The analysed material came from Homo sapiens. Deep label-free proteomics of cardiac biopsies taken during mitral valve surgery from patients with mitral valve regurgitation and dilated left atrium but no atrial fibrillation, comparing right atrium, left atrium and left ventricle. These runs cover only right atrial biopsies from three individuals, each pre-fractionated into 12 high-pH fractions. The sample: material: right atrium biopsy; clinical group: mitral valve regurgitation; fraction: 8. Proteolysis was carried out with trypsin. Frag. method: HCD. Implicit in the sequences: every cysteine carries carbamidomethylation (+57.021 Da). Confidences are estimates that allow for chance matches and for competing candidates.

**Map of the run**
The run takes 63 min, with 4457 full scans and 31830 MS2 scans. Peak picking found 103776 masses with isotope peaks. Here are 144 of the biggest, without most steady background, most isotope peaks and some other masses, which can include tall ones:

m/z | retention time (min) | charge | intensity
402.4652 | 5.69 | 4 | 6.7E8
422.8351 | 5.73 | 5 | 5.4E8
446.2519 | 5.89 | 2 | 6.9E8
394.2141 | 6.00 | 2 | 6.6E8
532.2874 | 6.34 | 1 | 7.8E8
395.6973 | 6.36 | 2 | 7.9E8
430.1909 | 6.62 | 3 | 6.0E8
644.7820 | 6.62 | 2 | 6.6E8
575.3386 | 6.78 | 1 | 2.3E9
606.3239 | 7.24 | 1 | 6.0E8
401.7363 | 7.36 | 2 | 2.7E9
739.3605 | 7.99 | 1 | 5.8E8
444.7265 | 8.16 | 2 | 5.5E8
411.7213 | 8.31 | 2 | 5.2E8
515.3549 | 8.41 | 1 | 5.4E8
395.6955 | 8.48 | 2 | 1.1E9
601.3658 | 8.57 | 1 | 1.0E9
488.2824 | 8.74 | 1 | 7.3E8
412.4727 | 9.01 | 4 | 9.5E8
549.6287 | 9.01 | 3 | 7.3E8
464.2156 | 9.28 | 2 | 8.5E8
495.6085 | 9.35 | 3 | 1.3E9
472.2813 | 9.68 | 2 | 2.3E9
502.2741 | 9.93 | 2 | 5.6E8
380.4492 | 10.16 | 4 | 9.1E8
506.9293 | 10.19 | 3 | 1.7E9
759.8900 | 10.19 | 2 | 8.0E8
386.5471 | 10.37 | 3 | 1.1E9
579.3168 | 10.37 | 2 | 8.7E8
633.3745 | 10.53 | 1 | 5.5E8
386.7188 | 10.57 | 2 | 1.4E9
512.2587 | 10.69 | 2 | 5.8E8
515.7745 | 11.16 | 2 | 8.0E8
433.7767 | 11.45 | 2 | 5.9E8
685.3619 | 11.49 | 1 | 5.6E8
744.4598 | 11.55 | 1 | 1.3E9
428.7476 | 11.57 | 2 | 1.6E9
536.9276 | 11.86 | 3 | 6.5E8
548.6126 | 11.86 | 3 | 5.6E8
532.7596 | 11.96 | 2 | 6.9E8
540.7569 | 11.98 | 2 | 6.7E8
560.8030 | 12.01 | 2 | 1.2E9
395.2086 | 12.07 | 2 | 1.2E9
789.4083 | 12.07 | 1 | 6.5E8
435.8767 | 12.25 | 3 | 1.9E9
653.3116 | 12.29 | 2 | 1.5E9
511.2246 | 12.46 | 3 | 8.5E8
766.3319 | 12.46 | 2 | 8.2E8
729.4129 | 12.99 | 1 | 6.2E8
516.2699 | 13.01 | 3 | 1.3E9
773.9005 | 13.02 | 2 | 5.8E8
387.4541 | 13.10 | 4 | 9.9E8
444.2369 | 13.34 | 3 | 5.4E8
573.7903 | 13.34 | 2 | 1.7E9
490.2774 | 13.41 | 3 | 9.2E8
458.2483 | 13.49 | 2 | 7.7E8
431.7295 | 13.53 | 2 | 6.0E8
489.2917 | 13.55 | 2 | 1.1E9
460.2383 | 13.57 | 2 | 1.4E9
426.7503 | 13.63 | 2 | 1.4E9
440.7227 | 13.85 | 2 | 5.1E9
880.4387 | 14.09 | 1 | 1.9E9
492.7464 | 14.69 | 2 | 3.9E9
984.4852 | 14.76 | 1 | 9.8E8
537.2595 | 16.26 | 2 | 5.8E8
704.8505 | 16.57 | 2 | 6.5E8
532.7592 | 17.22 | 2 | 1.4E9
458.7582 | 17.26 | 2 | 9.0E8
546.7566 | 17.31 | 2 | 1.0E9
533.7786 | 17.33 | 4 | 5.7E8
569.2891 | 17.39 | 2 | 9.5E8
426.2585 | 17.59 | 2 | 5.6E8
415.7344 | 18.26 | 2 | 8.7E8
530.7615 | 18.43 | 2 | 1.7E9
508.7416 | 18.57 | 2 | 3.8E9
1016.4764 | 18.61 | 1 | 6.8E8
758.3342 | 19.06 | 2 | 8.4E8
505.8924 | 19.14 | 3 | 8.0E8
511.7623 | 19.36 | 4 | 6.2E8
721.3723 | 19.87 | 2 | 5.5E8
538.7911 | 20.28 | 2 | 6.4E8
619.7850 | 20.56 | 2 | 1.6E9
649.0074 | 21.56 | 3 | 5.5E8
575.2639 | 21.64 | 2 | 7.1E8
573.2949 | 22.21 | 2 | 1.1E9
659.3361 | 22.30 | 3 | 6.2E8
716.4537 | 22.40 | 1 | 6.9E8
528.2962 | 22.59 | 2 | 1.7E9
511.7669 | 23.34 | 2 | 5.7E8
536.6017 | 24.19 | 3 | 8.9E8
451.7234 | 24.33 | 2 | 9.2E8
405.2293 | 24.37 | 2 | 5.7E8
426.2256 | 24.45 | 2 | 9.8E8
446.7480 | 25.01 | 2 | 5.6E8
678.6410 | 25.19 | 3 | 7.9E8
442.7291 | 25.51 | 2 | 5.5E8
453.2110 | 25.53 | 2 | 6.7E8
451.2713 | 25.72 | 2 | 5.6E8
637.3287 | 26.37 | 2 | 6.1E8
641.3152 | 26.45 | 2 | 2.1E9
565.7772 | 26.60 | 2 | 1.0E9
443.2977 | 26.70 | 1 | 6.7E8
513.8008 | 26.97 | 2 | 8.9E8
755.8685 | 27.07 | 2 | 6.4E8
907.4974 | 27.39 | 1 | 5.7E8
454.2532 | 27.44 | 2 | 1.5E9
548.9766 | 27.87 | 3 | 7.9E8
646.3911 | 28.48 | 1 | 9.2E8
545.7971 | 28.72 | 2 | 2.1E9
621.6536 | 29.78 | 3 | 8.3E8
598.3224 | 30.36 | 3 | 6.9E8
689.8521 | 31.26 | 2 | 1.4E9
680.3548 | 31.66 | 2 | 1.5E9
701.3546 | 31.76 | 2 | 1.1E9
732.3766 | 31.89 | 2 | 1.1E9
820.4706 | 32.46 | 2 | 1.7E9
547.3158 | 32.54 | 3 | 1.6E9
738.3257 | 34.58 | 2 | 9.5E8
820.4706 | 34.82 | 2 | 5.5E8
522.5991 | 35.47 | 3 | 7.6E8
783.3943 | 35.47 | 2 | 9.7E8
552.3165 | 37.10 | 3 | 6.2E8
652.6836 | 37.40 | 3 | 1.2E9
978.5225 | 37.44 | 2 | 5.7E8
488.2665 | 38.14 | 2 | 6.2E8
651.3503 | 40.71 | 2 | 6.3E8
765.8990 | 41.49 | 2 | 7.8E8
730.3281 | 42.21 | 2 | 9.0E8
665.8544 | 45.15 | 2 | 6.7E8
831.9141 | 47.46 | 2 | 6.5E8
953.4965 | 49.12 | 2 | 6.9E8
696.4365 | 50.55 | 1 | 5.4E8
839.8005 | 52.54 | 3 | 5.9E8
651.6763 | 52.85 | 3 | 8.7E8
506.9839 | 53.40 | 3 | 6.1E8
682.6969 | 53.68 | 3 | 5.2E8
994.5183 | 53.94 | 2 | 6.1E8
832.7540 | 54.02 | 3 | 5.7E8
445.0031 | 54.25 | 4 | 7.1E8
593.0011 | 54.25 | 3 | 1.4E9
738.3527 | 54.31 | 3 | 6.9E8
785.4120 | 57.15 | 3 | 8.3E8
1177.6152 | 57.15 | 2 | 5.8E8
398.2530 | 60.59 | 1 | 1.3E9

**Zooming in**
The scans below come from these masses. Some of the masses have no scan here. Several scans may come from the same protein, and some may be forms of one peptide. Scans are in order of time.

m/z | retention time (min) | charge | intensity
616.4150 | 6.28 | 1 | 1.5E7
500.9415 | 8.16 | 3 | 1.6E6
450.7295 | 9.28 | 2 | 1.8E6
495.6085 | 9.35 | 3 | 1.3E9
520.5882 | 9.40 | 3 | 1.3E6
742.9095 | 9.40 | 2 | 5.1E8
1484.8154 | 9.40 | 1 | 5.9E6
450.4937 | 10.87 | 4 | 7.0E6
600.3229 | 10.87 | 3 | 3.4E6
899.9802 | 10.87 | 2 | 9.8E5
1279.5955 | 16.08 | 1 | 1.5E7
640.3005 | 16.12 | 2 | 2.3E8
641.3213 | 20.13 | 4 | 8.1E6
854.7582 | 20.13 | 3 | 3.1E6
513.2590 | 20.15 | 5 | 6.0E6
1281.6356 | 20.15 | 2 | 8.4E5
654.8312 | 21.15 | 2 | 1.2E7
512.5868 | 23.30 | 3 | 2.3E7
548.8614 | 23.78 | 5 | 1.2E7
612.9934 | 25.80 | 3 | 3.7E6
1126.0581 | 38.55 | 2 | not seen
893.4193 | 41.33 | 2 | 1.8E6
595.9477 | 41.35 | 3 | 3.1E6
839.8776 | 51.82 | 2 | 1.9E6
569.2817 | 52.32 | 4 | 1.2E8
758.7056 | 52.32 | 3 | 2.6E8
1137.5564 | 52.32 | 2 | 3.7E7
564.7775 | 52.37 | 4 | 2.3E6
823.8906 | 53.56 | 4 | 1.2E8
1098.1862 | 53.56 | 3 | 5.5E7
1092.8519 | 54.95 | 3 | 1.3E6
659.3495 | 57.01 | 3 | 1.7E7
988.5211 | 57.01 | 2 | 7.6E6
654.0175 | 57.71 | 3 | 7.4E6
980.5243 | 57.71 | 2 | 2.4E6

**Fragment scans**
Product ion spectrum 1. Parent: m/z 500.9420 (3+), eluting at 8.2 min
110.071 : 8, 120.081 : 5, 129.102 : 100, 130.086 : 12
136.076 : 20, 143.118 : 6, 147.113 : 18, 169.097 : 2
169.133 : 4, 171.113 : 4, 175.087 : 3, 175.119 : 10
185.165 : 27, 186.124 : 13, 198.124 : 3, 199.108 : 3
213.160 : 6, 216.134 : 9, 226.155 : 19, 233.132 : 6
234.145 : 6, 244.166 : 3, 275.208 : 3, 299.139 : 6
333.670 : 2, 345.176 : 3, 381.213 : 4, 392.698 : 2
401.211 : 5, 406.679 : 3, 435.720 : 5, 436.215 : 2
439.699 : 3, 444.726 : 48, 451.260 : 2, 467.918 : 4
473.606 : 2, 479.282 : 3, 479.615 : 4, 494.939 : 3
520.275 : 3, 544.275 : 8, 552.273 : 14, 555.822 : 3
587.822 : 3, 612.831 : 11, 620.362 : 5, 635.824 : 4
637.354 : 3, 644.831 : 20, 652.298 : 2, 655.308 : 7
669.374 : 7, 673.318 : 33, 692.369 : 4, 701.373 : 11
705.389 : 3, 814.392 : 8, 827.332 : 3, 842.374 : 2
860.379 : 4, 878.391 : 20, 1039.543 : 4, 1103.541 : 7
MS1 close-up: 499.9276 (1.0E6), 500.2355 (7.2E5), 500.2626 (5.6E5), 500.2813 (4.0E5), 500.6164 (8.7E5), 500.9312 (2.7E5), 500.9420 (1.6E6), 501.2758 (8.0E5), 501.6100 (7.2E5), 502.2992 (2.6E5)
Peak identities: y1 +K (147.113), y5 (652.298), y7 +PE (878.391), y7++ (439.699), y9 +PK (1103.541), y9++ (552.273), y11++ +GK (644.831), y12++ +L (701.373), y12+++ (467.918), b2 +VL (213.160), y1-H2O (129.102), y1-NH3 (130.086), y7-H2O (860.379), y11-H2O++ (635.824), y12-H2O++ (692.369), a2 (185.165), p-H2O+++ (494.939)
Top hit: VLGKPKPEEM[Dioxidation]NVK - 85%
Source protein: Myosin light chain 4 (MYL4, P12829)

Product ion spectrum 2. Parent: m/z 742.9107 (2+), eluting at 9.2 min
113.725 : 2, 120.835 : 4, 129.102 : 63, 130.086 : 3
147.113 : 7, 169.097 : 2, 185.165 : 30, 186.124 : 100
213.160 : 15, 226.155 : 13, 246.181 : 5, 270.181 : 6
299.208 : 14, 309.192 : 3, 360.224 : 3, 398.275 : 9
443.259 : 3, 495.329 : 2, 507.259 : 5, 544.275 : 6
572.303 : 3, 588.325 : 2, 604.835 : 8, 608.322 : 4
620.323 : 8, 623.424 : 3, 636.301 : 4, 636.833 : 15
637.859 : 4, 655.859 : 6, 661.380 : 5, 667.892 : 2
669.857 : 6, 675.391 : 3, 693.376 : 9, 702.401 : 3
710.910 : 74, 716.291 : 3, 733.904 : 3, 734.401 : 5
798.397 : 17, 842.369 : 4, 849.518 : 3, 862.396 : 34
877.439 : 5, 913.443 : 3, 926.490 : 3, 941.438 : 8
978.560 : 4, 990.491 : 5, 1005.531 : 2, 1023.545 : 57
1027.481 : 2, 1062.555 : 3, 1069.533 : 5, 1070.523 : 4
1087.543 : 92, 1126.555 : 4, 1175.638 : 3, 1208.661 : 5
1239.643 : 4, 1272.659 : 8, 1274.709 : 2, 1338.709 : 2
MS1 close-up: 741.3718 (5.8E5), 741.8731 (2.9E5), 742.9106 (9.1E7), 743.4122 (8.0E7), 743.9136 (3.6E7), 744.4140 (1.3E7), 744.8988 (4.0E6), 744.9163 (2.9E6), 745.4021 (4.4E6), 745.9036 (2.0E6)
Compared with scan 1, the neutral mass is about 16.00 Da lighter. Recurring here: scan 1's b2 and y1. Shifted by that mass, divided by the ion's charge: scan 1's y5 to 636.301, y7 to 862.396, y9 to 1087.543, y9++ to 544.275, y11++ to 636.833.
Peak identities: y1 +K (147.113), y2 +V (246.181), y3 +N (360.224), y4 +M[Oxidation] (507.259), y5 +E (636.301), y7 +PE (862.396), y8 +K (990.491), y9 +P (1087.543), y9++ (544.275), y10++ +K (608.322), y11 +G (1272.659), y11++ (636.833), y12++ +L (693.376), b2 +VL (213.160), b3 +G (270.181), b4 +K (398.275), b5 +P (495.329), b6 +K (623.424), b8 +PE (849.518), b9 +E (978.560), b11 +M[Oxidation]N (1239.643), b11++ (620.323), b12 +V (1338.709), b12++ (669.857), y1-H2O (129.102), y1-NH3 (130.086), y4-CH4SO (443.259), y5-CH4SO (572.303), y7-CH4SO (798.397), y8-CH4SO (926.490), y9-CH4SO (1023.545), y9-H2O (1069.533), y9-NH3 (1070.523), y11-CH4SO (1208.661), y11-CH4SO++ (604.835), y12-CH4SO++ (661.380), b11-CH4SO (1175.638), b12-CH4SO (1274.709), a2 (185.165), p-CH4SO++ (710.910), p-H2O++ (733.904), p-NH3++ (734.401), GK internal (186.124), KP internal (226.155), LGK internal (299.208), PEEM[Oxidation]NV internal (716.291)
Top hit: VLGKPKPEEM[Oxidation]NVK - 99%
Source protein: Myosin light chain 4 (MYL4, P12829)

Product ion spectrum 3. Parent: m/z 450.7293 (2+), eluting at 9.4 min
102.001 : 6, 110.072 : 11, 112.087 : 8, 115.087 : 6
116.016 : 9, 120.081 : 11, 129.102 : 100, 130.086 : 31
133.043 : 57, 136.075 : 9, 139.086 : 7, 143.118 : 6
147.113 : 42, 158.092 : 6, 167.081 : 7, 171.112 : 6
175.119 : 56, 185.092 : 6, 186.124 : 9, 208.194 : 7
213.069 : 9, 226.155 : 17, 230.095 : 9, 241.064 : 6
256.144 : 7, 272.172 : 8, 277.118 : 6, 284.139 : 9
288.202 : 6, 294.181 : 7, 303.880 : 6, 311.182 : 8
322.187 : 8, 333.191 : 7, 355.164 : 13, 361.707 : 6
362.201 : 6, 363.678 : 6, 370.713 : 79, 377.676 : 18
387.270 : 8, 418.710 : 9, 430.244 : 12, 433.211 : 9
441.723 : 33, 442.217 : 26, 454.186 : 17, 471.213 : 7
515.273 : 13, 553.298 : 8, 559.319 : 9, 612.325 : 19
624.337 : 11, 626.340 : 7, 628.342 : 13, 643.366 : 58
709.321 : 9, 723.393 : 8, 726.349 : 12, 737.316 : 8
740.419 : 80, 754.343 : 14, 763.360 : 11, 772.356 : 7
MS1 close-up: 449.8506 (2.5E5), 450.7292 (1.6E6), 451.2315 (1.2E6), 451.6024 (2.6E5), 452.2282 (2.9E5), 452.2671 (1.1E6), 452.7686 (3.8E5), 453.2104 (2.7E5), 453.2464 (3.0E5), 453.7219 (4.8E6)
Peak identities: y1 +K (147.113), y2 +W (333.191), y3 +P (430.244), y5 +GR (643.366), y5++ (322.187), y6 +P (740.419), y6++ (370.713), b4 (471.213), b6 +PW (754.343), b6++ (377.676), y1-H2O (129.102), y1-NH3 (130.086), y5-NH3 (626.340), y6-NH3 (723.393), y6-NH3++ (362.201), b4-NH3 (454.186), b6-NH3 (737.316), a1 (133.043), a2 (230.095), a6 (726.349), p-H2O++ (441.723), p-NH3++ (442.217), PW-CO internal (256.144), PW internal (284.139), PGR internal (311.182), imm. R-NH3 (112.087)
Top hit: CPGRPWK - 99%
Source protein: Kininogen-1 (KNG1, P01042)

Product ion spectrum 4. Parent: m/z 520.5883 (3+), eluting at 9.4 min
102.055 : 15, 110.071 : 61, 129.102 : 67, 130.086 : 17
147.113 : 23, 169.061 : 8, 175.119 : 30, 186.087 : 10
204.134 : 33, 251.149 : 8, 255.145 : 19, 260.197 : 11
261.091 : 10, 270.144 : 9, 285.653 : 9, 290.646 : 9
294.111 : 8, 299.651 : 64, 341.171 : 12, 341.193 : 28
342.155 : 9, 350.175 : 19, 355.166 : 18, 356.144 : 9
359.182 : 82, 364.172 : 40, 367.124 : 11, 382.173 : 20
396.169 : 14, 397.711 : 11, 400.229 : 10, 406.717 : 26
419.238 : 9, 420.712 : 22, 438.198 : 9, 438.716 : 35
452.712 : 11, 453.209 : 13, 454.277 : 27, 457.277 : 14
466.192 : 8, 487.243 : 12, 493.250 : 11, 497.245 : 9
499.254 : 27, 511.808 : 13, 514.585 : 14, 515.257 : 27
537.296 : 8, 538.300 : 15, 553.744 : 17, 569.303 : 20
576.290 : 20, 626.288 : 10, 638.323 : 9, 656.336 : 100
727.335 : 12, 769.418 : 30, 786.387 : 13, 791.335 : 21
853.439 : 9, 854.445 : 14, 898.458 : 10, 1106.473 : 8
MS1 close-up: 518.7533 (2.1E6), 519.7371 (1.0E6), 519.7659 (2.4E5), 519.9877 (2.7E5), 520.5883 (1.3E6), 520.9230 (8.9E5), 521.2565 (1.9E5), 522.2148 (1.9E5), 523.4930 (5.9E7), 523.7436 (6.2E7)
Peak identities: y1 +K (147.113), y2 +G (204.134), y3 +H (341.193), y4 +L (454.277), y5 +D (569.303), y6 +S (656.336), y7 +L (769.418), y8 +E (898.458), b3 +RKD (400.229), b4 +D (515.257), b6 +M[Oxidation]E (791.335), b6++ (396.169), b7++ +L (452.712), b9 +SD (1106.473), b9++ (553.744), y1-H2O (129.102), y1-NH3 (130.086), y6-H2O (638.323), b4-H2O (497.245), b6-CH4SO (727.335), p-CH4SO+++ (499.254), p-H2O+++ (514.585), SDLH internal (453.209), imm. E (102.055), imm. H (110.071)
Top hit: RKDDM[Oxidation]ELSDLHGK - 99%
Source protein: Pyruvate dehydrogenase phosphatase regulatory subunit, mitochondrial (PDPR, Q8NCN5)

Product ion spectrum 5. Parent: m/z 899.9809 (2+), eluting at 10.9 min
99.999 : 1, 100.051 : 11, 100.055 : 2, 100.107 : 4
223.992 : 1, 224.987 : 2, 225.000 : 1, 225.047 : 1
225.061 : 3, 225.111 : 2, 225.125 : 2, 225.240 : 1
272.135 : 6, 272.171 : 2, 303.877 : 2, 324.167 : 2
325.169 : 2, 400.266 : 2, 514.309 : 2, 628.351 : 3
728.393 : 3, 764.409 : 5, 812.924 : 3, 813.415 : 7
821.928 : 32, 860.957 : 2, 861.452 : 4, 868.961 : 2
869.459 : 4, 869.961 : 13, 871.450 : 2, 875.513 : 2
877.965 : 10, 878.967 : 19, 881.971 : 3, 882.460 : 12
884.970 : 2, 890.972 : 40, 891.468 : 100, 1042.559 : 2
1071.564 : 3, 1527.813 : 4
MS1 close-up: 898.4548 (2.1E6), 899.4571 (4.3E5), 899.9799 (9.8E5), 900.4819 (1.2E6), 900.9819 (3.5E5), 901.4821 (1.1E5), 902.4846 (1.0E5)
Peak identities: y2 +PR (272.171), y3 +K (400.266), y4 +N (514.309), y5 +N (628.351), y9 (1071.564), y14++ (821.928), b2 +RD (272.135), b6 (728.393), b9 +ASR (1042.559), b14++ (812.924), y14-NH3++ (813.415), p-H2O++ (890.972), p-NH3++ (891.468)
Top hit: RDITLEASRENNKPR - 99%
Source protein: Serine/threonine-protein phosphatase 2A 55 kDa regulatory subunit B alpha isoform (PPP2R2A, P63151)

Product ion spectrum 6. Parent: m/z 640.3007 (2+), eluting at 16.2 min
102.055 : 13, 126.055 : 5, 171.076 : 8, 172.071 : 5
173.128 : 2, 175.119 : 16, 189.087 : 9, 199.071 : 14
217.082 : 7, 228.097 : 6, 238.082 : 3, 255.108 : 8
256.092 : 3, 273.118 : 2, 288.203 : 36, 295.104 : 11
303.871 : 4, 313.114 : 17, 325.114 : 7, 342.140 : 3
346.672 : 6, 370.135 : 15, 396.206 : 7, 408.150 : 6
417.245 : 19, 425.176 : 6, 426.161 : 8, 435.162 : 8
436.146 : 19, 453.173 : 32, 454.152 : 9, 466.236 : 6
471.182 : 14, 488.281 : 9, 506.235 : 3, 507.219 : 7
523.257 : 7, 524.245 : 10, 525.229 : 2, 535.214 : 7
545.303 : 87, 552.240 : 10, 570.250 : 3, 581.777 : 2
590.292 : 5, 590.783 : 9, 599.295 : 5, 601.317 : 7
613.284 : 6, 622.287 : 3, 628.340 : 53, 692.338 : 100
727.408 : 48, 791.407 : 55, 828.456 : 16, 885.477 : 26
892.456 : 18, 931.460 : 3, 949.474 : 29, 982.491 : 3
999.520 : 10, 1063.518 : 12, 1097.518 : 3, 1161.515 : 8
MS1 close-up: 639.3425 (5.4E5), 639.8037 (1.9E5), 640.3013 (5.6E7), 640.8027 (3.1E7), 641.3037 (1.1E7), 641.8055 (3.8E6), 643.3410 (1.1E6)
Peak identities: y1 +R (175.119), y2 +L (288.203), y3 +E (417.245), y4 +A (488.281), y5 +G (545.303), y6 +M[Oxidation] (692.338), y6++ (346.672), y7 +V (791.407), y7++ (396.206), y8 +T (892.456), y9 +G (949.474), y10 +N (1063.518), b2 +ES (217.082), y6-CH4SO (628.340), y7-CH4SO (727.408), y8-CH4SO (828.456), y9-CH4SO (885.477), y9-H2O (931.460), y9-H2O++ (466.236), y10-CH4SO (999.520), y10-H2O++ (523.257), b2-H2O (199.071), b3-H2O (313.114), b4-H2O (370.135), b5-H2O (471.182), b6-H2O (570.250), a1 (102.055), a2 (189.087), NG internal (172.071), NGT-H2O internal (255.108), NGT internal (273.118)
Top hit: ESNGTVM[Oxidation]GAELR - 99%
Source protein: Myosin light chain 4 (MYL4, P12829)

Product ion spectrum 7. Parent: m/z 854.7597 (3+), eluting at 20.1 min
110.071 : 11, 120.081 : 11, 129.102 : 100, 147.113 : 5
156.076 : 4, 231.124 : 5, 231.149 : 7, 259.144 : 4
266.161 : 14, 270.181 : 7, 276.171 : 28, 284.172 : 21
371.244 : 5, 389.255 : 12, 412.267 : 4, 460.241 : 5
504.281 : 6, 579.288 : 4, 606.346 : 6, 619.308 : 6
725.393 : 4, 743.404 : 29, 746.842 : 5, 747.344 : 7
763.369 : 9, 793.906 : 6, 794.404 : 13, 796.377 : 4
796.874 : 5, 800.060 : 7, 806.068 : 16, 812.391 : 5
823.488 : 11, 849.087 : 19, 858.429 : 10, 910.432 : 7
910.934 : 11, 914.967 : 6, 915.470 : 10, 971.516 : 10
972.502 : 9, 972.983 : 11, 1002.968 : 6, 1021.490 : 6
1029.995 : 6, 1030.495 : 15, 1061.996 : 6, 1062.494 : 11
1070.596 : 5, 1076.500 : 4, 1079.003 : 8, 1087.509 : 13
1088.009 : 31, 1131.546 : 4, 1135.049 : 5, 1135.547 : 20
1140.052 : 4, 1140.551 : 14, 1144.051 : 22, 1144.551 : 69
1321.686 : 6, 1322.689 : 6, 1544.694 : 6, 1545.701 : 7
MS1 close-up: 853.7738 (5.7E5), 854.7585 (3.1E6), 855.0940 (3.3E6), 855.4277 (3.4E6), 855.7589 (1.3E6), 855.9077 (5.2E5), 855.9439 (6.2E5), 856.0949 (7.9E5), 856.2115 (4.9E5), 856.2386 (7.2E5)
Peak identities: y1 +K (147.113), y2 +H (284.172), y3 +K (412.267), y5 +GH (606.346), y6 +H (743.404), y7 +D (858.429), y8 +L (971.516), y12 (1321.686), y14++ +HQ (793.906), y16++ +LE (914.967), y18++ +DD (1029.995), y19++ +D (1087.509), y20++ +L (1144.051), b2 +FK (276.171), b3 +L (389.255), b4 +D (504.281), b5 +D (619.308), b13++ (746.842), b14++ +V (796.377), b16++ +LD (910.432), b20++ (1140.052), y1-H2O (129.102), y2-H2O (266.161), y18-NH3++ (1021.490), y19-NH3++ (1079.003), y20-H2O++ (1135.049), y20-NH3++ (1135.547), b2-NH3 (259.144), b3-H2O (371.244), b20-NH3++ (1131.546), p-NH3+++ (849.087), HGHK internal (460.241), imm. H (110.071), imm. F (120.081), b13++ M+1 (747.344), b14++ M+1 (796.874), b16++ M+1 (910.934), y16++ M+1 (915.470), y18++ M+1 (1030.495), y19++ M+1 (1088.009), y12 M+1 (1322.689)
Top hit: FKLDDDLEHQGGHVLDHGHKHK - 99%
Source protein: Kininogen-1 (KNG1, P01042)

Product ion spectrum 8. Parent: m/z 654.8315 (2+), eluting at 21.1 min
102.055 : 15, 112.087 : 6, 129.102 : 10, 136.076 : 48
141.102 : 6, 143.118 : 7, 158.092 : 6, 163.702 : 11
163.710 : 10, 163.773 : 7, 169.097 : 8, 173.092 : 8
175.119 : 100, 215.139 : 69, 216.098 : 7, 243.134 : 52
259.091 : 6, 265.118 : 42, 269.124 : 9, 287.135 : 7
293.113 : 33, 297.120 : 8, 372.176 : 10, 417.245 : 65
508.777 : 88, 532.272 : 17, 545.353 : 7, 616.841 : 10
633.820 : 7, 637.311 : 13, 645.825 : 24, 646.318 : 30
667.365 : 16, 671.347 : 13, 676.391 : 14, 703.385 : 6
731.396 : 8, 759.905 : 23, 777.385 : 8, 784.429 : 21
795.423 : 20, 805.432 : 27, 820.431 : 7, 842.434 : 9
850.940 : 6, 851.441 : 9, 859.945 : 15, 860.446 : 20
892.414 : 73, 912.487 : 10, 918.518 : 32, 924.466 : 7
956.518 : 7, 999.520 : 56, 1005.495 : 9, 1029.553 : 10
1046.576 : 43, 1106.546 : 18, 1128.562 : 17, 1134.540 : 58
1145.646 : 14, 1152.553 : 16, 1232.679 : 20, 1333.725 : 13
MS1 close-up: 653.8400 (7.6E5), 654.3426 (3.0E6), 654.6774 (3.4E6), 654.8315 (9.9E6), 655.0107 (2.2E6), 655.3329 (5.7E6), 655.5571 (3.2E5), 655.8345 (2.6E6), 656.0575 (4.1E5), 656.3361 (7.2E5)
Peak identities: y1 +R (175.119), y3 +LE (417.245), y4 +D (532.272), y8++ (508.777), b2 +YE (293.113), b6 (777.385), b7 +D (892.414), b8 +L (1005.495), b9 +E (1134.540), y1-NH3 (158.092), y2-NH3 (287.135), y5-NH3 (671.347), y6-NH3 (784.429), y7-NH3 (912.487), y8-NH3 (999.520), y9-NH3 (1128.562), a2 (265.118), a9 (1106.546), p-H2O++ (645.825), p-NH3++ (646.318), SQ internal (216.098), imm. E (102.055), imm. R-NH3 (112.087), imm. Y (136.076)
Top hit: YESQLRDLER - 99%
Source protein: Prefoldin subunit 6 (PFDN6, O15212)
Another precursor seems to contribute: LEEAGGATSVQIEMNKKR (3+), giving b2 (243.134), b3 (372.176), y4 (545.353), y5 (676.391), y6 (805.432), y7 (918.518), y8 (1046.576), y9 (1145.646), y10 (1232.679), y11 (1333.725)

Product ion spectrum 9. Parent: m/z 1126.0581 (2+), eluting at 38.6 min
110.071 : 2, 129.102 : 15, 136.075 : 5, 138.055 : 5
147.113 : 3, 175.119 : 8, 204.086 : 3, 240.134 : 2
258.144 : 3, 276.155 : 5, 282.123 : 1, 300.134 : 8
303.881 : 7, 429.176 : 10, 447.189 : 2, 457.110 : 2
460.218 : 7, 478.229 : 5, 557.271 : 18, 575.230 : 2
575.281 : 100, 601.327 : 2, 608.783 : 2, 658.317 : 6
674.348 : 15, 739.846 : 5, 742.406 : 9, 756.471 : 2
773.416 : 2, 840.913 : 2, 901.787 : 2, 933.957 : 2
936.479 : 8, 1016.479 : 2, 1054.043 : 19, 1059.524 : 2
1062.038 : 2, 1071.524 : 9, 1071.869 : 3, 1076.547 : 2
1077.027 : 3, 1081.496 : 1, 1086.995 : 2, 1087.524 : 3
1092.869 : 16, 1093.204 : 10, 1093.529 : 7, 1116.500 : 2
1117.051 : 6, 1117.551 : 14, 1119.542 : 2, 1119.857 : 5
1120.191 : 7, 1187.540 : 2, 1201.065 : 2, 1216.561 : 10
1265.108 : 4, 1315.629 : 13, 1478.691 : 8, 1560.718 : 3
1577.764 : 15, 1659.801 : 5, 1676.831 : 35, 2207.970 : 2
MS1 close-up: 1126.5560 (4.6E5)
Peak identities: y1 +K (147.113), y2 +E (276.155), y3 +W[Oxidation] (478.229), y4 +P (575.281), y5 +V (674.348), y6 +V (773.416), y7 +Y (936.479), b7 (742.406), b9 +CN (1016.479), b10 +A (1087.524), b11 +E (1216.561), b11++ (608.783), b12 +V (1315.629), b12++ (658.317), b13 +Y (1478.691), b13++ (739.846), b14 +V (1577.764), b15 +V (1676.831), y1-H2O (129.102), y2-H2O (258.144), y3-H2O (460.218), y4-H2O (557.271), b15-NH3 (1659.801), a10 (1059.524), p-H2O++ (1117.051), p-NH3++ (1117.551), PW[Oxidation] internal (300.134), PW[Oxidation]E internal (429.176), imm. Y (136.075)
Top hit: KLGQSLDCNAEVYVVPW[Oxidation]EK - 75%
Source protein: Kininogen-1 (KNG1, P01042), if the peptide is right

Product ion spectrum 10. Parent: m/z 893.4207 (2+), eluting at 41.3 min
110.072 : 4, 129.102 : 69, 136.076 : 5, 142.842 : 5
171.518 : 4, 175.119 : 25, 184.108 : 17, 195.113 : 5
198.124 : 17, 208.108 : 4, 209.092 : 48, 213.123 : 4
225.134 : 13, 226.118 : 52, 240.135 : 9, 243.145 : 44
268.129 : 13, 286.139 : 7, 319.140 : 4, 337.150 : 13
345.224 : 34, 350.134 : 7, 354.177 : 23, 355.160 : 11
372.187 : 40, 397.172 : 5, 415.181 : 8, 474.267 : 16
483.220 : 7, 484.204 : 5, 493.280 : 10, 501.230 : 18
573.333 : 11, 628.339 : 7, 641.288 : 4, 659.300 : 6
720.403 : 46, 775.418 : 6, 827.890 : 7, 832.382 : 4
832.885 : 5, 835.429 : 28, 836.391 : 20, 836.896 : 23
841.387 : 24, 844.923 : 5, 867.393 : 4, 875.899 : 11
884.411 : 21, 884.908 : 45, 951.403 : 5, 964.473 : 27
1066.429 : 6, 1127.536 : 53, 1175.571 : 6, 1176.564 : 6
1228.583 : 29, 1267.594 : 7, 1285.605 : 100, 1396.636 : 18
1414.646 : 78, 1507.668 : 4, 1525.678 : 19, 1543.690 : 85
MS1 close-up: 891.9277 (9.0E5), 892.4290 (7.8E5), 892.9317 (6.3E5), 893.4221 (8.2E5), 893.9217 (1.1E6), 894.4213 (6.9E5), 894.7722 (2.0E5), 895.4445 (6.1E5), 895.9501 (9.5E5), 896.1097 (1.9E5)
Peak identities: y1 +R (175.119), y3 +GL (345.224), y4 +E (474.267), y5 +V (573.333), y6 +F (720.403), y7 +D (835.429), y8 +E (964.473), y9 +Y (1127.536), y10 +T (1228.583), y11 +G (1285.605), y12 +Q[Deamidated] (1414.646), y13 +E (1543.690), y14++ +K (836.391), b2 +NK (243.145), b3 +E (372.187), b4 +Q[Deamidated] (501.230), b6 +GT (659.300), b8 +YE (951.403), b9 +D (1066.429), y11-H2O (1267.594), y12-H2O (1396.636), y13-H2O (1525.678), y14-NH3++ (827.890), b2-H2O (225.134), b2-NH3 (226.118), b3-H2O (354.177), b3-NH3 (355.160), b4-H2O (483.220), b4-NH3 (484.204), b6-H2O (641.288), p-H2O++ (884.411), p-NH3++ (884.908), VEG-H2O internal (268.129), VEG internal (286.139), imm. Y (136.076), y14++ M+1 (836.896)
Top hit: NKEQ[Deamidated]GTYEDFVEGLR - 99%
Source protein: Myosin light chain 4 (MYL4, P12829)

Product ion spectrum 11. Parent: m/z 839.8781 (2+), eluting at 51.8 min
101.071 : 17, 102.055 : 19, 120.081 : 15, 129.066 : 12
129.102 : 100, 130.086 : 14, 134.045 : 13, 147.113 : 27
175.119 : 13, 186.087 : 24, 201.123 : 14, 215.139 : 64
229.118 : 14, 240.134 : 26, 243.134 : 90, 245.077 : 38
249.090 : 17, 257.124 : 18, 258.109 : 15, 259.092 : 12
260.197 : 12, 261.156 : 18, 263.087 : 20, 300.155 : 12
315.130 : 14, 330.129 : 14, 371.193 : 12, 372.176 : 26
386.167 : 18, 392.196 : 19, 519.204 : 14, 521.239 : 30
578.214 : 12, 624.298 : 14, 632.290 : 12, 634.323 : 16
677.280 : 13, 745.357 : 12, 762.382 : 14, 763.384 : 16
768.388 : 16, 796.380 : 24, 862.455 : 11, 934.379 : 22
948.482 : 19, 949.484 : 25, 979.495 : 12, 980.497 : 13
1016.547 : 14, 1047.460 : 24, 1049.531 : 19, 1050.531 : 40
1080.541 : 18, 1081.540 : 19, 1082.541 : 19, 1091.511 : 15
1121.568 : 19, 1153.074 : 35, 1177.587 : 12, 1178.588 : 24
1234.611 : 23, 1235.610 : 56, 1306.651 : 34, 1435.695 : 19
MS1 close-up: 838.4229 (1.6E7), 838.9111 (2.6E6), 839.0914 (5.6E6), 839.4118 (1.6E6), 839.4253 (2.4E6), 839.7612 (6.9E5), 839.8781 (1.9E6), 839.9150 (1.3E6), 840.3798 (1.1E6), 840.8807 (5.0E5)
Peak identities: y1 +D (134.045), y2 +E (263.087), y5 +AGQ (519.204), y6 +L (632.290), b2 +M[Oxidation]T (249.090), b5 +EAE (578.214), b6 +V (677.280), b8 +EQ (934.379), b9 +L (1047.460), y2-H2O (245.077), imm. Q (101.071), imm. E (102.055)
Top hit: M[Oxidation]TEAEVEQLLAGQED - 90%
Source protein: Myosin light chain 4 (MYL4, P12829)

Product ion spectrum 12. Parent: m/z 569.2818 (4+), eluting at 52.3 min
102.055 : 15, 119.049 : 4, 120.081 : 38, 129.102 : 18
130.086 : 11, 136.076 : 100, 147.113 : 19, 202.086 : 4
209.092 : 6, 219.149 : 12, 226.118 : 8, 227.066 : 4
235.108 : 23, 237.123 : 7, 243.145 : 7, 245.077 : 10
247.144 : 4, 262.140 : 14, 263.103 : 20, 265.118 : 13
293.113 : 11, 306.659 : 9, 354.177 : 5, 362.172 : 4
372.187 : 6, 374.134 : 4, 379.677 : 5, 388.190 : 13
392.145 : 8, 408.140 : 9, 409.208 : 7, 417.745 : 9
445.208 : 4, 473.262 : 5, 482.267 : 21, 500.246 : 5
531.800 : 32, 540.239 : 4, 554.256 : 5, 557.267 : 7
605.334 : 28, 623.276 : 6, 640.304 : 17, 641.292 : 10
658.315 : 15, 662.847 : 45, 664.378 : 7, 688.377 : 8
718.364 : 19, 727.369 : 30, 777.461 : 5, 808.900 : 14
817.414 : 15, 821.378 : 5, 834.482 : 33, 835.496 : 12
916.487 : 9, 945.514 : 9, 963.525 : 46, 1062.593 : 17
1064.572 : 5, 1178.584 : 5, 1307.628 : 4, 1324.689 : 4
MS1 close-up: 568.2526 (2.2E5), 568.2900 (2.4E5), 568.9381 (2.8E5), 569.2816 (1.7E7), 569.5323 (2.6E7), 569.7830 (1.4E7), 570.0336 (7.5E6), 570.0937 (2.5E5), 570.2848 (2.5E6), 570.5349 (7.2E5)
Peak identities: y1 +K (147.113), y2 +D (262.140), y3 +F (409.208), y5 +RV (664.378), y6 +L (777.461), y7 +G (834.482), y7++ (417.745), y8 +E (963.525), y8++ (482.267), y9 +V (1062.593), y9++ (531.800), y10++ +F (605.334), y11 +D (1324.689), y11++ (662.847), y12++ +E (727.369), y13++ +Y (808.900), b2 +NK (243.145), b3 +E (372.187), b4 +Q (500.246), b5 +G (557.267), b6 +T (658.315), b7 +Y (821.378), y1-H2O (129.102), y1-NH3 (130.086), y8-H2O (945.514), y8-H2O++ (473.262), y12-H2O++ (718.364), b2-NH3 (226.118), b3-H2O (354.177), b5-NH3 (540.239), b6-H2O (640.304), b6-NH3 (641.292), FV-CO internal (219.149), ED-H2O internal (227.066), DF-CO internal (235.108), TY-CO internal (237.123), ED internal (245.077), FV internal (247.144), DF internal (263.103), TY internal (265.118), YE internal (293.113), DFV internal (362.172), EDF-H2O internal (374.134), EDF internal (392.145), YED internal (408.140), imm. E (102.055), imm. F (120.081), imm. Y (136.076)
Top hit: NKEQGTYEDFVEGLRVFDK - 99%
Source protein: Myosin light chain 4 (MYL4, P12829)

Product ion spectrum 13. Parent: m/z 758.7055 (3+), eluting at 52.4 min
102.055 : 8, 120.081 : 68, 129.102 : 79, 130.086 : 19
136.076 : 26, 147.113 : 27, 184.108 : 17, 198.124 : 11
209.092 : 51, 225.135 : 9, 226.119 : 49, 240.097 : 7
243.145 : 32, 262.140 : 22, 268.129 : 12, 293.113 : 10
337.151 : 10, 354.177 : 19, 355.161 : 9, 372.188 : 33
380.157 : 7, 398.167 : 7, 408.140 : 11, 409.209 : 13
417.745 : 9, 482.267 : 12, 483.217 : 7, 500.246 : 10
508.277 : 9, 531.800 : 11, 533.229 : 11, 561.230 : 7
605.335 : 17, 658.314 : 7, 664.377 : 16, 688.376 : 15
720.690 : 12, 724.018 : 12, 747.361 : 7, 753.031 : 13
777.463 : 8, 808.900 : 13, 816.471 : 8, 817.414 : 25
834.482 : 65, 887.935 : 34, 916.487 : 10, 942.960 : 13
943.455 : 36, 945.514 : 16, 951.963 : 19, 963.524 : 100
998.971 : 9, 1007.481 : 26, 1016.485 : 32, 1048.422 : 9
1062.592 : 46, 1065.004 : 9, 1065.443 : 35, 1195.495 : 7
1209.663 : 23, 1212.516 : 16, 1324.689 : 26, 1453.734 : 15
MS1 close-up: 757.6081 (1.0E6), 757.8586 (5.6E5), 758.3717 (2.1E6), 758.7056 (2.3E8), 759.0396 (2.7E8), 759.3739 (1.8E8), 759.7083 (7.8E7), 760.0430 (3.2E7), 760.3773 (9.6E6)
The same neutral mass as scan 12, at another charge and at about the same time. Shared peaks include scan 12's y7++, y8, y8++, y9, y9++, y10++, y11 and y13++.
Peak identities: y1 +K (147.113), y2 +D (262.140), y3 +F (409.209), y4 +V (508.277), y5 +R (664.377), y6 +L (777.463), y7 +G (834.482), y7++ (417.745), y8 +E (963.524), y8++ (482.267), y9 +V (1062.592), y9++ (531.800), y10 +F (1209.663), y10++ (605.335), y11 +D (1324.689), y12 +E (1453.734), y13++ +Y (808.900), y15++ +GT (887.935), y16++ +Q (951.963), y17++ +E (1016.485), y18+++ +K (720.690), b2 +NK (243.145), b3 +E (372.188), b4 +Q (500.246), b6 +GT (658.314), b9 +YED (1065.443), b9++ (533.229), b10 +F (1212.516), y1-H2O (129.102), y1-NH3 (130.086), y7-H2O (816.471), y8-H2O (945.514), y16-H2O++ (942.960), y16-NH3++ (943.455), y17-H2O++ (1007.481), b2-H2O (225.135), b2-NH3 (226.119), b3-H2O (354.177), b3-NH3 (355.161), b4-NH3 (483.217), b9-NH3 (1048.422), b10-NH3 (1195.495), p-NH3+++ (753.031), YE internal (293.113), YED internal (408.140), imm. E (102.055), imm. F (120.081), imm. Y (136.076)
Top hit: NKEQGTYEDFVEGLRVFDK - 99%
Source protein: Myosin light chain 4 (MYL4, P12829)

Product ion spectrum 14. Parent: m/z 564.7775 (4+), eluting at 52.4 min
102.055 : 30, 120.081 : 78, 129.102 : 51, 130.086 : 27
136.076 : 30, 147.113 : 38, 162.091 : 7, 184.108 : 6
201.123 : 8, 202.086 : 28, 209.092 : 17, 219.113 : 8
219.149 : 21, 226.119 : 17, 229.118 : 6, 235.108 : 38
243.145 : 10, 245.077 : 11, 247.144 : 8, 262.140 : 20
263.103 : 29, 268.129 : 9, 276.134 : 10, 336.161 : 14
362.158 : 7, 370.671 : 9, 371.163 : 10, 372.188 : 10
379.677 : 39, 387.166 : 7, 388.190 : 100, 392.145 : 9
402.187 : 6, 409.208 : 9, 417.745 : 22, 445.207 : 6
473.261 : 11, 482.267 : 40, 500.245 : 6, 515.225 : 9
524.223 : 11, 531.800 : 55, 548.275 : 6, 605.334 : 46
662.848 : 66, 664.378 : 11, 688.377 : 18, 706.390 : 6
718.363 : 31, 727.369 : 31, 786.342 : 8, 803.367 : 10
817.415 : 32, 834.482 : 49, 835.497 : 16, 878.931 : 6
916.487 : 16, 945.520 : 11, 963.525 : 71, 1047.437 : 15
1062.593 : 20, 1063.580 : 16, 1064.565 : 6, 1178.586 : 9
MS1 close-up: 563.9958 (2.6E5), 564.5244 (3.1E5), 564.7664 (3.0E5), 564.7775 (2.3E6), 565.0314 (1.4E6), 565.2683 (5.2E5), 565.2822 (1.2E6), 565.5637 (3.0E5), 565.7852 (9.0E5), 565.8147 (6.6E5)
Against scan 13, the neutral mass is about 18.01 Da lighter. Shared peaks include that scan's y5, y7, y7++, y8, y8++, y9, y9++ and y10++. Shifted by that mass, divided by the ion's charge: that scan's b9 to 1047.437, b9++ to 524.223, y15++ to 878.931.
Peak identities: y1 +K (147.113), y2 +D (262.140), y3 +F (409.208), y5 +RV (664.378), y7 +GL (834.482), y7++ (417.745), y8 +E (963.525), y8++ (482.267), y9 +V (1062.593), y9++ (531.800), y10++ +F (605.334), y11++ +D (662.848), y12++ +E (727.369), y15++ +GT[Dehydrated]Y (878.931), b2 +NK (243.145), b3 +E (372.188), b4 +Q (500.245), b7 +GT[Dehydrated]Y (803.367), b7++ (402.187), b9 +ED (1047.437), b9++ (524.223), y1-H2O (129.102), y1-NH3 (130.086), y8-H2O (945.520), y8-H2O++ (473.261), y12-H2O++ (718.363), b2-NH3 (226.119), b7-NH3 (786.342), VE-CO internal (201.123), FV-CO internal (219.149), VE internal (229.118), DF-CO internal (235.108), ED internal (245.077), FV internal (247.144), DF internal (263.103), EDF internal (392.145), imm. E (102.055), imm. F (120.081), imm. Y (136.076)
Top hit: NKEQGT[Dehydrated]YEDFVEGLRVFDK - 85%
Source protein: Myosin light chain 4 (MYL4, P12829)

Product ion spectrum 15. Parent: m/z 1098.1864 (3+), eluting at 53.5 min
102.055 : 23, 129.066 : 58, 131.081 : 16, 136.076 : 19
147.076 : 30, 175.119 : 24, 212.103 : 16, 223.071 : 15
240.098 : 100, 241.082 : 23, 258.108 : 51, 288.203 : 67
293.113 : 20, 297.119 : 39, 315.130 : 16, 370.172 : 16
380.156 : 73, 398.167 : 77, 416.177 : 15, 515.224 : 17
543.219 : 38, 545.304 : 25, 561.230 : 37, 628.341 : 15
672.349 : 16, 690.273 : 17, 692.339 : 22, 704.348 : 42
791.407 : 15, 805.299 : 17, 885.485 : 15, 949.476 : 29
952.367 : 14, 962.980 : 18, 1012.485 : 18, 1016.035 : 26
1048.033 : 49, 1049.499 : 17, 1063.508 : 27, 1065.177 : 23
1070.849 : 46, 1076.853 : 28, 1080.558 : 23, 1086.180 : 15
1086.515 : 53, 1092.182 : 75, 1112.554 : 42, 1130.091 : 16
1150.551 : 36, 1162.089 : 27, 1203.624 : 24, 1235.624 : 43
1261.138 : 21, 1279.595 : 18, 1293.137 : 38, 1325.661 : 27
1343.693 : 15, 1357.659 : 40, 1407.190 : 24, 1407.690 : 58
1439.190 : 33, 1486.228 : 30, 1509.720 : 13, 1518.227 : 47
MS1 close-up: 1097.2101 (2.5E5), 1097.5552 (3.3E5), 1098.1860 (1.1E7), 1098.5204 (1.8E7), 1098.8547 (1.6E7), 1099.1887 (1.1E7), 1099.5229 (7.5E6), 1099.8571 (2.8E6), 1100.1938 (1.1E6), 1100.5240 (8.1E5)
Against scan 6, the neutral mass is about 2012.95 Da heavier. Shared peaks include that scan's y1, y2, y5, y6, y7 and y9.
Peak identities: y1 +R (175.119), y2 +L (288.203), y5 +GAE (545.304), y6 +M[Oxidation] (692.339), y7 +V (791.407), y9 +GT (949.476), y11 +SN (1150.551), y12 +E (1279.595), y13 +K (1407.690), y13++ (704.348), y17++ (962.980), y19++ +GL (1048.033), y20++ +E (1112.554), y21++ +V (1162.089), y22++ +F (1235.624), y23++ +D (1293.137), y24++ +E (1357.659), y25++ +Y (1439.190), y27++ +GT (1518.227), y27+++ (1012.485), b2 +EQ (258.108), b3 +G (315.130), b4 +T (416.177), y6-CH4SO (628.341), y13-CH4SO (1343.693), y13-CH4SO++ (672.349), y19-CH4SO++ (1016.035), y20-CH4SO++ (1080.558), y21-CH4SO++ (1130.091), y22-CH4SO++ (1203.624), y23-CH4SO++ (1261.138), y24-CH4SO++ (1325.661), y25-CH4SO++ (1407.190), y27-CH4SO++ (1486.228), y27-NH3++ (1509.720), b2-H2O (240.098), b2-NH3 (241.082), b3-H2O (297.119), b4-H2O (398.167), b5-H2O (561.230), b6-H2O (690.273), b7-H2O (805.299), b8-H2O (952.367), a1 (102.055), p-CH4SO+++ (1076.853), p-H2O+++ (1092.182), GA internal (129.066), YE internal (293.113), imm. Y (136.076)
Top hit: EQGTYEDFVEGLRVFDKESNGTVM[Oxidation]GAELR - 99%
Source protein: Myosin light chain 4 (MYL4, P12829)

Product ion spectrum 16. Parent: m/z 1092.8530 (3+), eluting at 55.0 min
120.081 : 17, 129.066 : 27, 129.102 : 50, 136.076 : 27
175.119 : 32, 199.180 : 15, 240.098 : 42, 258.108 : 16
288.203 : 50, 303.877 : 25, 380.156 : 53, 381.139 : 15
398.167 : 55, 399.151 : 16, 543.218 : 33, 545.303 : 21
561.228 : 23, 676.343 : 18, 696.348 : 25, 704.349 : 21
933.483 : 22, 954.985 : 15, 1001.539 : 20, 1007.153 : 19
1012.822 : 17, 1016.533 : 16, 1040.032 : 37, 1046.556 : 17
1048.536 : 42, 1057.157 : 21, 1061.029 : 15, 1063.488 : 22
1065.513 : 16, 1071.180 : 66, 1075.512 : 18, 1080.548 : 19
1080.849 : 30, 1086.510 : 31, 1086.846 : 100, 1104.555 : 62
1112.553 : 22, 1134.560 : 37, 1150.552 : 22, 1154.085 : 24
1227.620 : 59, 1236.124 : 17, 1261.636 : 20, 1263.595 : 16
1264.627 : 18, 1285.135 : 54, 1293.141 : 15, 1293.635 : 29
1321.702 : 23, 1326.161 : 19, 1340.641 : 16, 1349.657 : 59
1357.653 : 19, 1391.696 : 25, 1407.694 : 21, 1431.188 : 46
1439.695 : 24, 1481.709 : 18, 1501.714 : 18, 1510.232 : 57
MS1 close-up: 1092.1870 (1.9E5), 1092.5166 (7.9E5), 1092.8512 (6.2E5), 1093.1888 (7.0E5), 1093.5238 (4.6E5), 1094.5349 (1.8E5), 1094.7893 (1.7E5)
Against scan 15, the neutral mass is about 16.00 Da lighter. Shared peaks include scan 15's b2, y1, y2 and y5. Shifted by that mass: that scan's y6 to 676.343, y9 to 933.483, y11 to 1134.560, y12 to 1263.595, y13 to 1391.696.
Peak identities: y1 +R (175.119), y2 +L (288.203), y5 +GAE (545.303), y6 +M (676.343), y9 +GTV (933.483), y11 +SN (1134.560), y12 +E (1263.595), y13 +K (1391.696), y13++ (696.348), y17++ (954.985), y19++ +GL (1040.032), y20++ +E (1104.555), y21++ +V (1154.085), y22++ +F (1227.620), y23++ +D (1285.135), y24++ +E (1349.657), y25++ +Y (1431.188), y26++ +T (1481.709), y27++ +G (1510.232), y27+++ (1007.153), b2 +EQ (258.108), y24-H2O++ (1340.641), y27-NH3++ (1501.714), b2-H2O (240.098), b4-H2O (398.167), b4-NH3 (399.151), b5-H2O (561.228), b18-NH3++ (1063.488), p-H2O+++ (1086.846), GA internal (129.066), imm. F (120.081), imm. Y (136.076)
Top hit: EQGTYEDFVEGLRVFDKESNGTVMGAELR - 99%
Source protein: Myosin light chain 4 (MYL4, P12829)

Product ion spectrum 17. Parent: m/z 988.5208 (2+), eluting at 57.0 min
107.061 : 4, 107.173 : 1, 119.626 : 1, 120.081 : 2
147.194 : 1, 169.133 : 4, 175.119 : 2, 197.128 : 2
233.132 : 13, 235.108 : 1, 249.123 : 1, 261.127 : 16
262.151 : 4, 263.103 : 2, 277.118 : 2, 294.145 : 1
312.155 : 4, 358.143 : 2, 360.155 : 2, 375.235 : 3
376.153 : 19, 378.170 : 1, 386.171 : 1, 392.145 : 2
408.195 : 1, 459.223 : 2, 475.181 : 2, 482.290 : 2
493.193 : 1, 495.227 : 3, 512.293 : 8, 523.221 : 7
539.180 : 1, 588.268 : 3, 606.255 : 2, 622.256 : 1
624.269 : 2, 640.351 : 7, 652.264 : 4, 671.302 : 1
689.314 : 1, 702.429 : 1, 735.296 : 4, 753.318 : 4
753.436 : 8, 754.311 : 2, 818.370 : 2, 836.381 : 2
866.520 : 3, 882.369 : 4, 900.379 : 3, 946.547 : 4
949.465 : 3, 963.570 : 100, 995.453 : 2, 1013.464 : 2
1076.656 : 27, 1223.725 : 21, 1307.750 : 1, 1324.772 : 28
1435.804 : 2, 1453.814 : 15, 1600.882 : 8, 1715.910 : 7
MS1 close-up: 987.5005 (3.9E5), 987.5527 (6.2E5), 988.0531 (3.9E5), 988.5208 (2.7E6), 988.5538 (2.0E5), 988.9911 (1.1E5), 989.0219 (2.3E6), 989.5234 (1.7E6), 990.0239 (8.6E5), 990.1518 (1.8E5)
Peak identities: y1 +R (175.119), y2 +S (262.151), y3 +I (375.235), y4 +H (512.293), y5 +Q (640.351), y6 +L (753.436), y7 +I (866.520), y8 +P (963.570), y8++ (482.290), y9 +L (1076.656), y10 +F (1223.725), y11 +T (1324.772), y12 +E (1453.814), y13 +F (1600.882), y14 +D (1715.910), b2 +M[Oxidation]L (261.127), b3 +D (376.153), b4 +F (523.221), b5 +E (652.264), b6 +T (753.318), b7 +F (900.379), b8 +L (1013.464), y8-NH3 (946.547), y11-NH3 (1307.750), y12-H2O (1435.804), b2-CH4SO (197.128), b3-CH4SO (312.155), b3-H2O (358.143), b4-CH4SO (459.223), b5-CH4SO (588.268), b6-CH4SO (689.314), b6-H2O (735.296), b7-CH4SO (836.381), b7-H2O (882.369), b8-CH4SO (949.465), b8-H2O (995.453), a2 (233.132), a4 (495.227), a5 (624.269), DF-CO internal (235.108), TF internal (249.123), DF internal (263.103), FE internal (277.118), DFE internal (392.145), DFET internal (493.193), PILQHI internal (702.429), imm. F (120.081)
Top hit: M[Oxidation]LDFETFLPILQHISR - 99%
Source protein: Myosin light chain 4 (MYL4, P12829)

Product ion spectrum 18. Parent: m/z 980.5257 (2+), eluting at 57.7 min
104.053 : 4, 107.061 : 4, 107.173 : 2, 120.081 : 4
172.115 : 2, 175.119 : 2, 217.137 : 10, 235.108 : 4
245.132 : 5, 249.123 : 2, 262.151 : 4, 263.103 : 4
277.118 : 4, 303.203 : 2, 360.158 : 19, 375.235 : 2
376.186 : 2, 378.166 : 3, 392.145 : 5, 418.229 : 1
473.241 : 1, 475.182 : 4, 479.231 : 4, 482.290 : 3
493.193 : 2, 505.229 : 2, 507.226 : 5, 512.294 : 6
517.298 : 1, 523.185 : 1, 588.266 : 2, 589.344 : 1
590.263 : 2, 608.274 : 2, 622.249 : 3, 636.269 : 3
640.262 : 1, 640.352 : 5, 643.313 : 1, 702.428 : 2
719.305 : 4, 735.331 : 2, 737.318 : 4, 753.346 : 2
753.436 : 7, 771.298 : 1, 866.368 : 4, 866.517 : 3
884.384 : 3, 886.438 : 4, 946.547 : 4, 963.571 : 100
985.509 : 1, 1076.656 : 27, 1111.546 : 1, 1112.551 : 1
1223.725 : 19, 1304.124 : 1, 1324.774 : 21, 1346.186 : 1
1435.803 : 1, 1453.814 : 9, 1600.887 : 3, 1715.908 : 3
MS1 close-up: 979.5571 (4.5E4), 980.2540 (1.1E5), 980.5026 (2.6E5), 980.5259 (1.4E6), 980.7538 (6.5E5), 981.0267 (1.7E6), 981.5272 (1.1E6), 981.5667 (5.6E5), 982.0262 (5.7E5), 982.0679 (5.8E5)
Against scan 17, the neutral mass is about 15.99 Da lighter. The peaks in common include scan 17's y8, y8++, y9, y10, y11, y12, y13 and y14. Moved by the same mass: scan 17's b2 to 245.132, b3 to 360.158, b4 to 507.226, b5 to 636.269, b6 to 737.318.
Peak identities: y1 +R (175.119), y2 +S (262.151), y3 +I (375.235), y4 +H (512.294), y5 +Q (640.352), y6 +L (753.436), y7 +I (866.517), y8 +P (963.571), y8++ (482.290), y9 +L (1076.656), y10 +F (1223.725), y11 +T (1324.774), y12 +E (1453.814), y13 +F (1600.887), y14 +D (1715.908), b2 +ML (245.132), b3 +D (360.158), b4 +F (507.226), b5 +E (636.269), b6 +T (737.318), b7 +F (884.384), y8-NH3 (946.547), y12-H2O (1435.803), b6-H2O (719.305), b7-H2O (866.368), a2 (217.137), a4 (479.231), a5 (608.274), DF-CO internal (235.108), TF internal (249.123), DF internal (263.103), FE internal (277.118), LDF internal (376.186), FET internal (378.166), DFE internal (392.145), DFET internal (493.193), LDFE internal (505.229), PILQH internal (589.344), PILQHI internal (702.428), imm. M (104.053), imm. F (120.081)
Top hit: MLDFETFLPILQHISR - 99%
Source protein: Myosin light chain 4 (MYL4, P12829)

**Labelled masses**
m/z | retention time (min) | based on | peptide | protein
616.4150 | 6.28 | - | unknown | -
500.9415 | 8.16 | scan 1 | VLGKPKPEEM[Dioxidation]NVK | MYL4
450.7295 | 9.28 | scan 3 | CPGRPWK | KNG1
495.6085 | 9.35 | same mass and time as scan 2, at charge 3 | VLGKPKPEEM[Oxidation]NVK | MYL4
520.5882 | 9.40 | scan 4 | RKDDM[Oxidation]ELSDLHGK | PDPR
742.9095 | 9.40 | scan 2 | VLGKPKPEEM[Oxidation]NVK | MYL4
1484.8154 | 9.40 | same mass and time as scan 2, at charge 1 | VLGKPKPEEM[Oxidation]NVK | MYL4
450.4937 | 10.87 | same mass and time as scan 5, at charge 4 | RDITLEASRENNKPR | PPP2R2A
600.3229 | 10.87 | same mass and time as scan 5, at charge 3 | RDITLEASRENNKPR | PPP2R2A
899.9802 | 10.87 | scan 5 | RDITLEASRENNKPR | PPP2R2A
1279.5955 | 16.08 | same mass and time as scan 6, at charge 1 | ESNGTVM[Oxidation]GAELR | MYL4
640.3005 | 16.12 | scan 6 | ESNGTVM[Oxidation]GAELR | MYL4
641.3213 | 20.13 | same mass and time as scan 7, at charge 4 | FKLDDDLEHQGGHVLDHGHKHK | KNG1
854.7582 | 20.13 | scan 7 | FKLDDDLEHQGGHVLDHGHKHK | KNG1
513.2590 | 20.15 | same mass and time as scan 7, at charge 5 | FKLDDDLEHQGGHVLDHGHKHK | KNG1
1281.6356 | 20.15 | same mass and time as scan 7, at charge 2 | FKLDDDLEHQGGHVLDHGHKHK | KNG1
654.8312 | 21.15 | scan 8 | YESQLRDLER | PFDN6
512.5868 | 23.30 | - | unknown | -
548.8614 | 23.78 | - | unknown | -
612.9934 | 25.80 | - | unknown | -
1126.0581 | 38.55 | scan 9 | KLGQSLDCNAEVYVVPW[Oxidation]EK (uncertain) | KNG1, if the peptide is right
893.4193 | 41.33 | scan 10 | NKEQ[Deamidated]GTYEDFVEGLR | MYL4
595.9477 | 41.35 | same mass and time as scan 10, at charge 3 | NKEQ[Deamidated]GTYEDFVEGLR | MYL4
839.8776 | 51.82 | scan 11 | M[Oxidation]TEAEVEQLLAGQED | MYL4
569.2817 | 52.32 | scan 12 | NKEQGTYEDFVEGLRVFDK | MYL4
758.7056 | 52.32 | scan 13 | NKEQGTYEDFVEGLRVFDK | MYL4
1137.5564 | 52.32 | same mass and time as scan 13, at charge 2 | NKEQGTYEDFVEGLRVFDK | MYL4
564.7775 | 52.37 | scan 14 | NKEQGT[Dehydrated]YEDFVEGLRVFDK | MYL4
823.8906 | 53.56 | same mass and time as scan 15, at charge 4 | EQGTYEDFVEGLRVFDKESNGTVM[Oxidation]GAELR | MYL4
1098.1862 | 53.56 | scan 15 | EQGTYEDFVEGLRVFDKESNGTVM[Oxidation]GAELR | MYL4
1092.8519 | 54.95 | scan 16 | EQGTYEDFVEGLRVFDKESNGTVMGAELR | MYL4
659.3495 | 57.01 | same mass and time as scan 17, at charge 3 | M[Oxidation]LDFETFLPILQHISR | MYL4
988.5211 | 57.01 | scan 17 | M[Oxidation]LDFETFLPILQHISR | MYL4
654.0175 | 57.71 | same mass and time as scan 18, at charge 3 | MLDFETFLPILQHISR | MYL4
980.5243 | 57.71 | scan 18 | MLDFETFLPILQHISR | MYL4

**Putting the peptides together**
- Scans 1, 2, 6, 10, 11, 12, 13, 14, 15, 16, 17 and 18: 7 peptides of Myosin light chain 4 (MYL4, P12829). These scans cover residues 97-156 and 166-180 of its 197 residues.
- Scans 3 and 7: 2 peptides of Kininogen-1 (KNG1, P01042). These scans cover residues 477-498 and 614-620 of its 644 residues. Scan 9 may belong here too.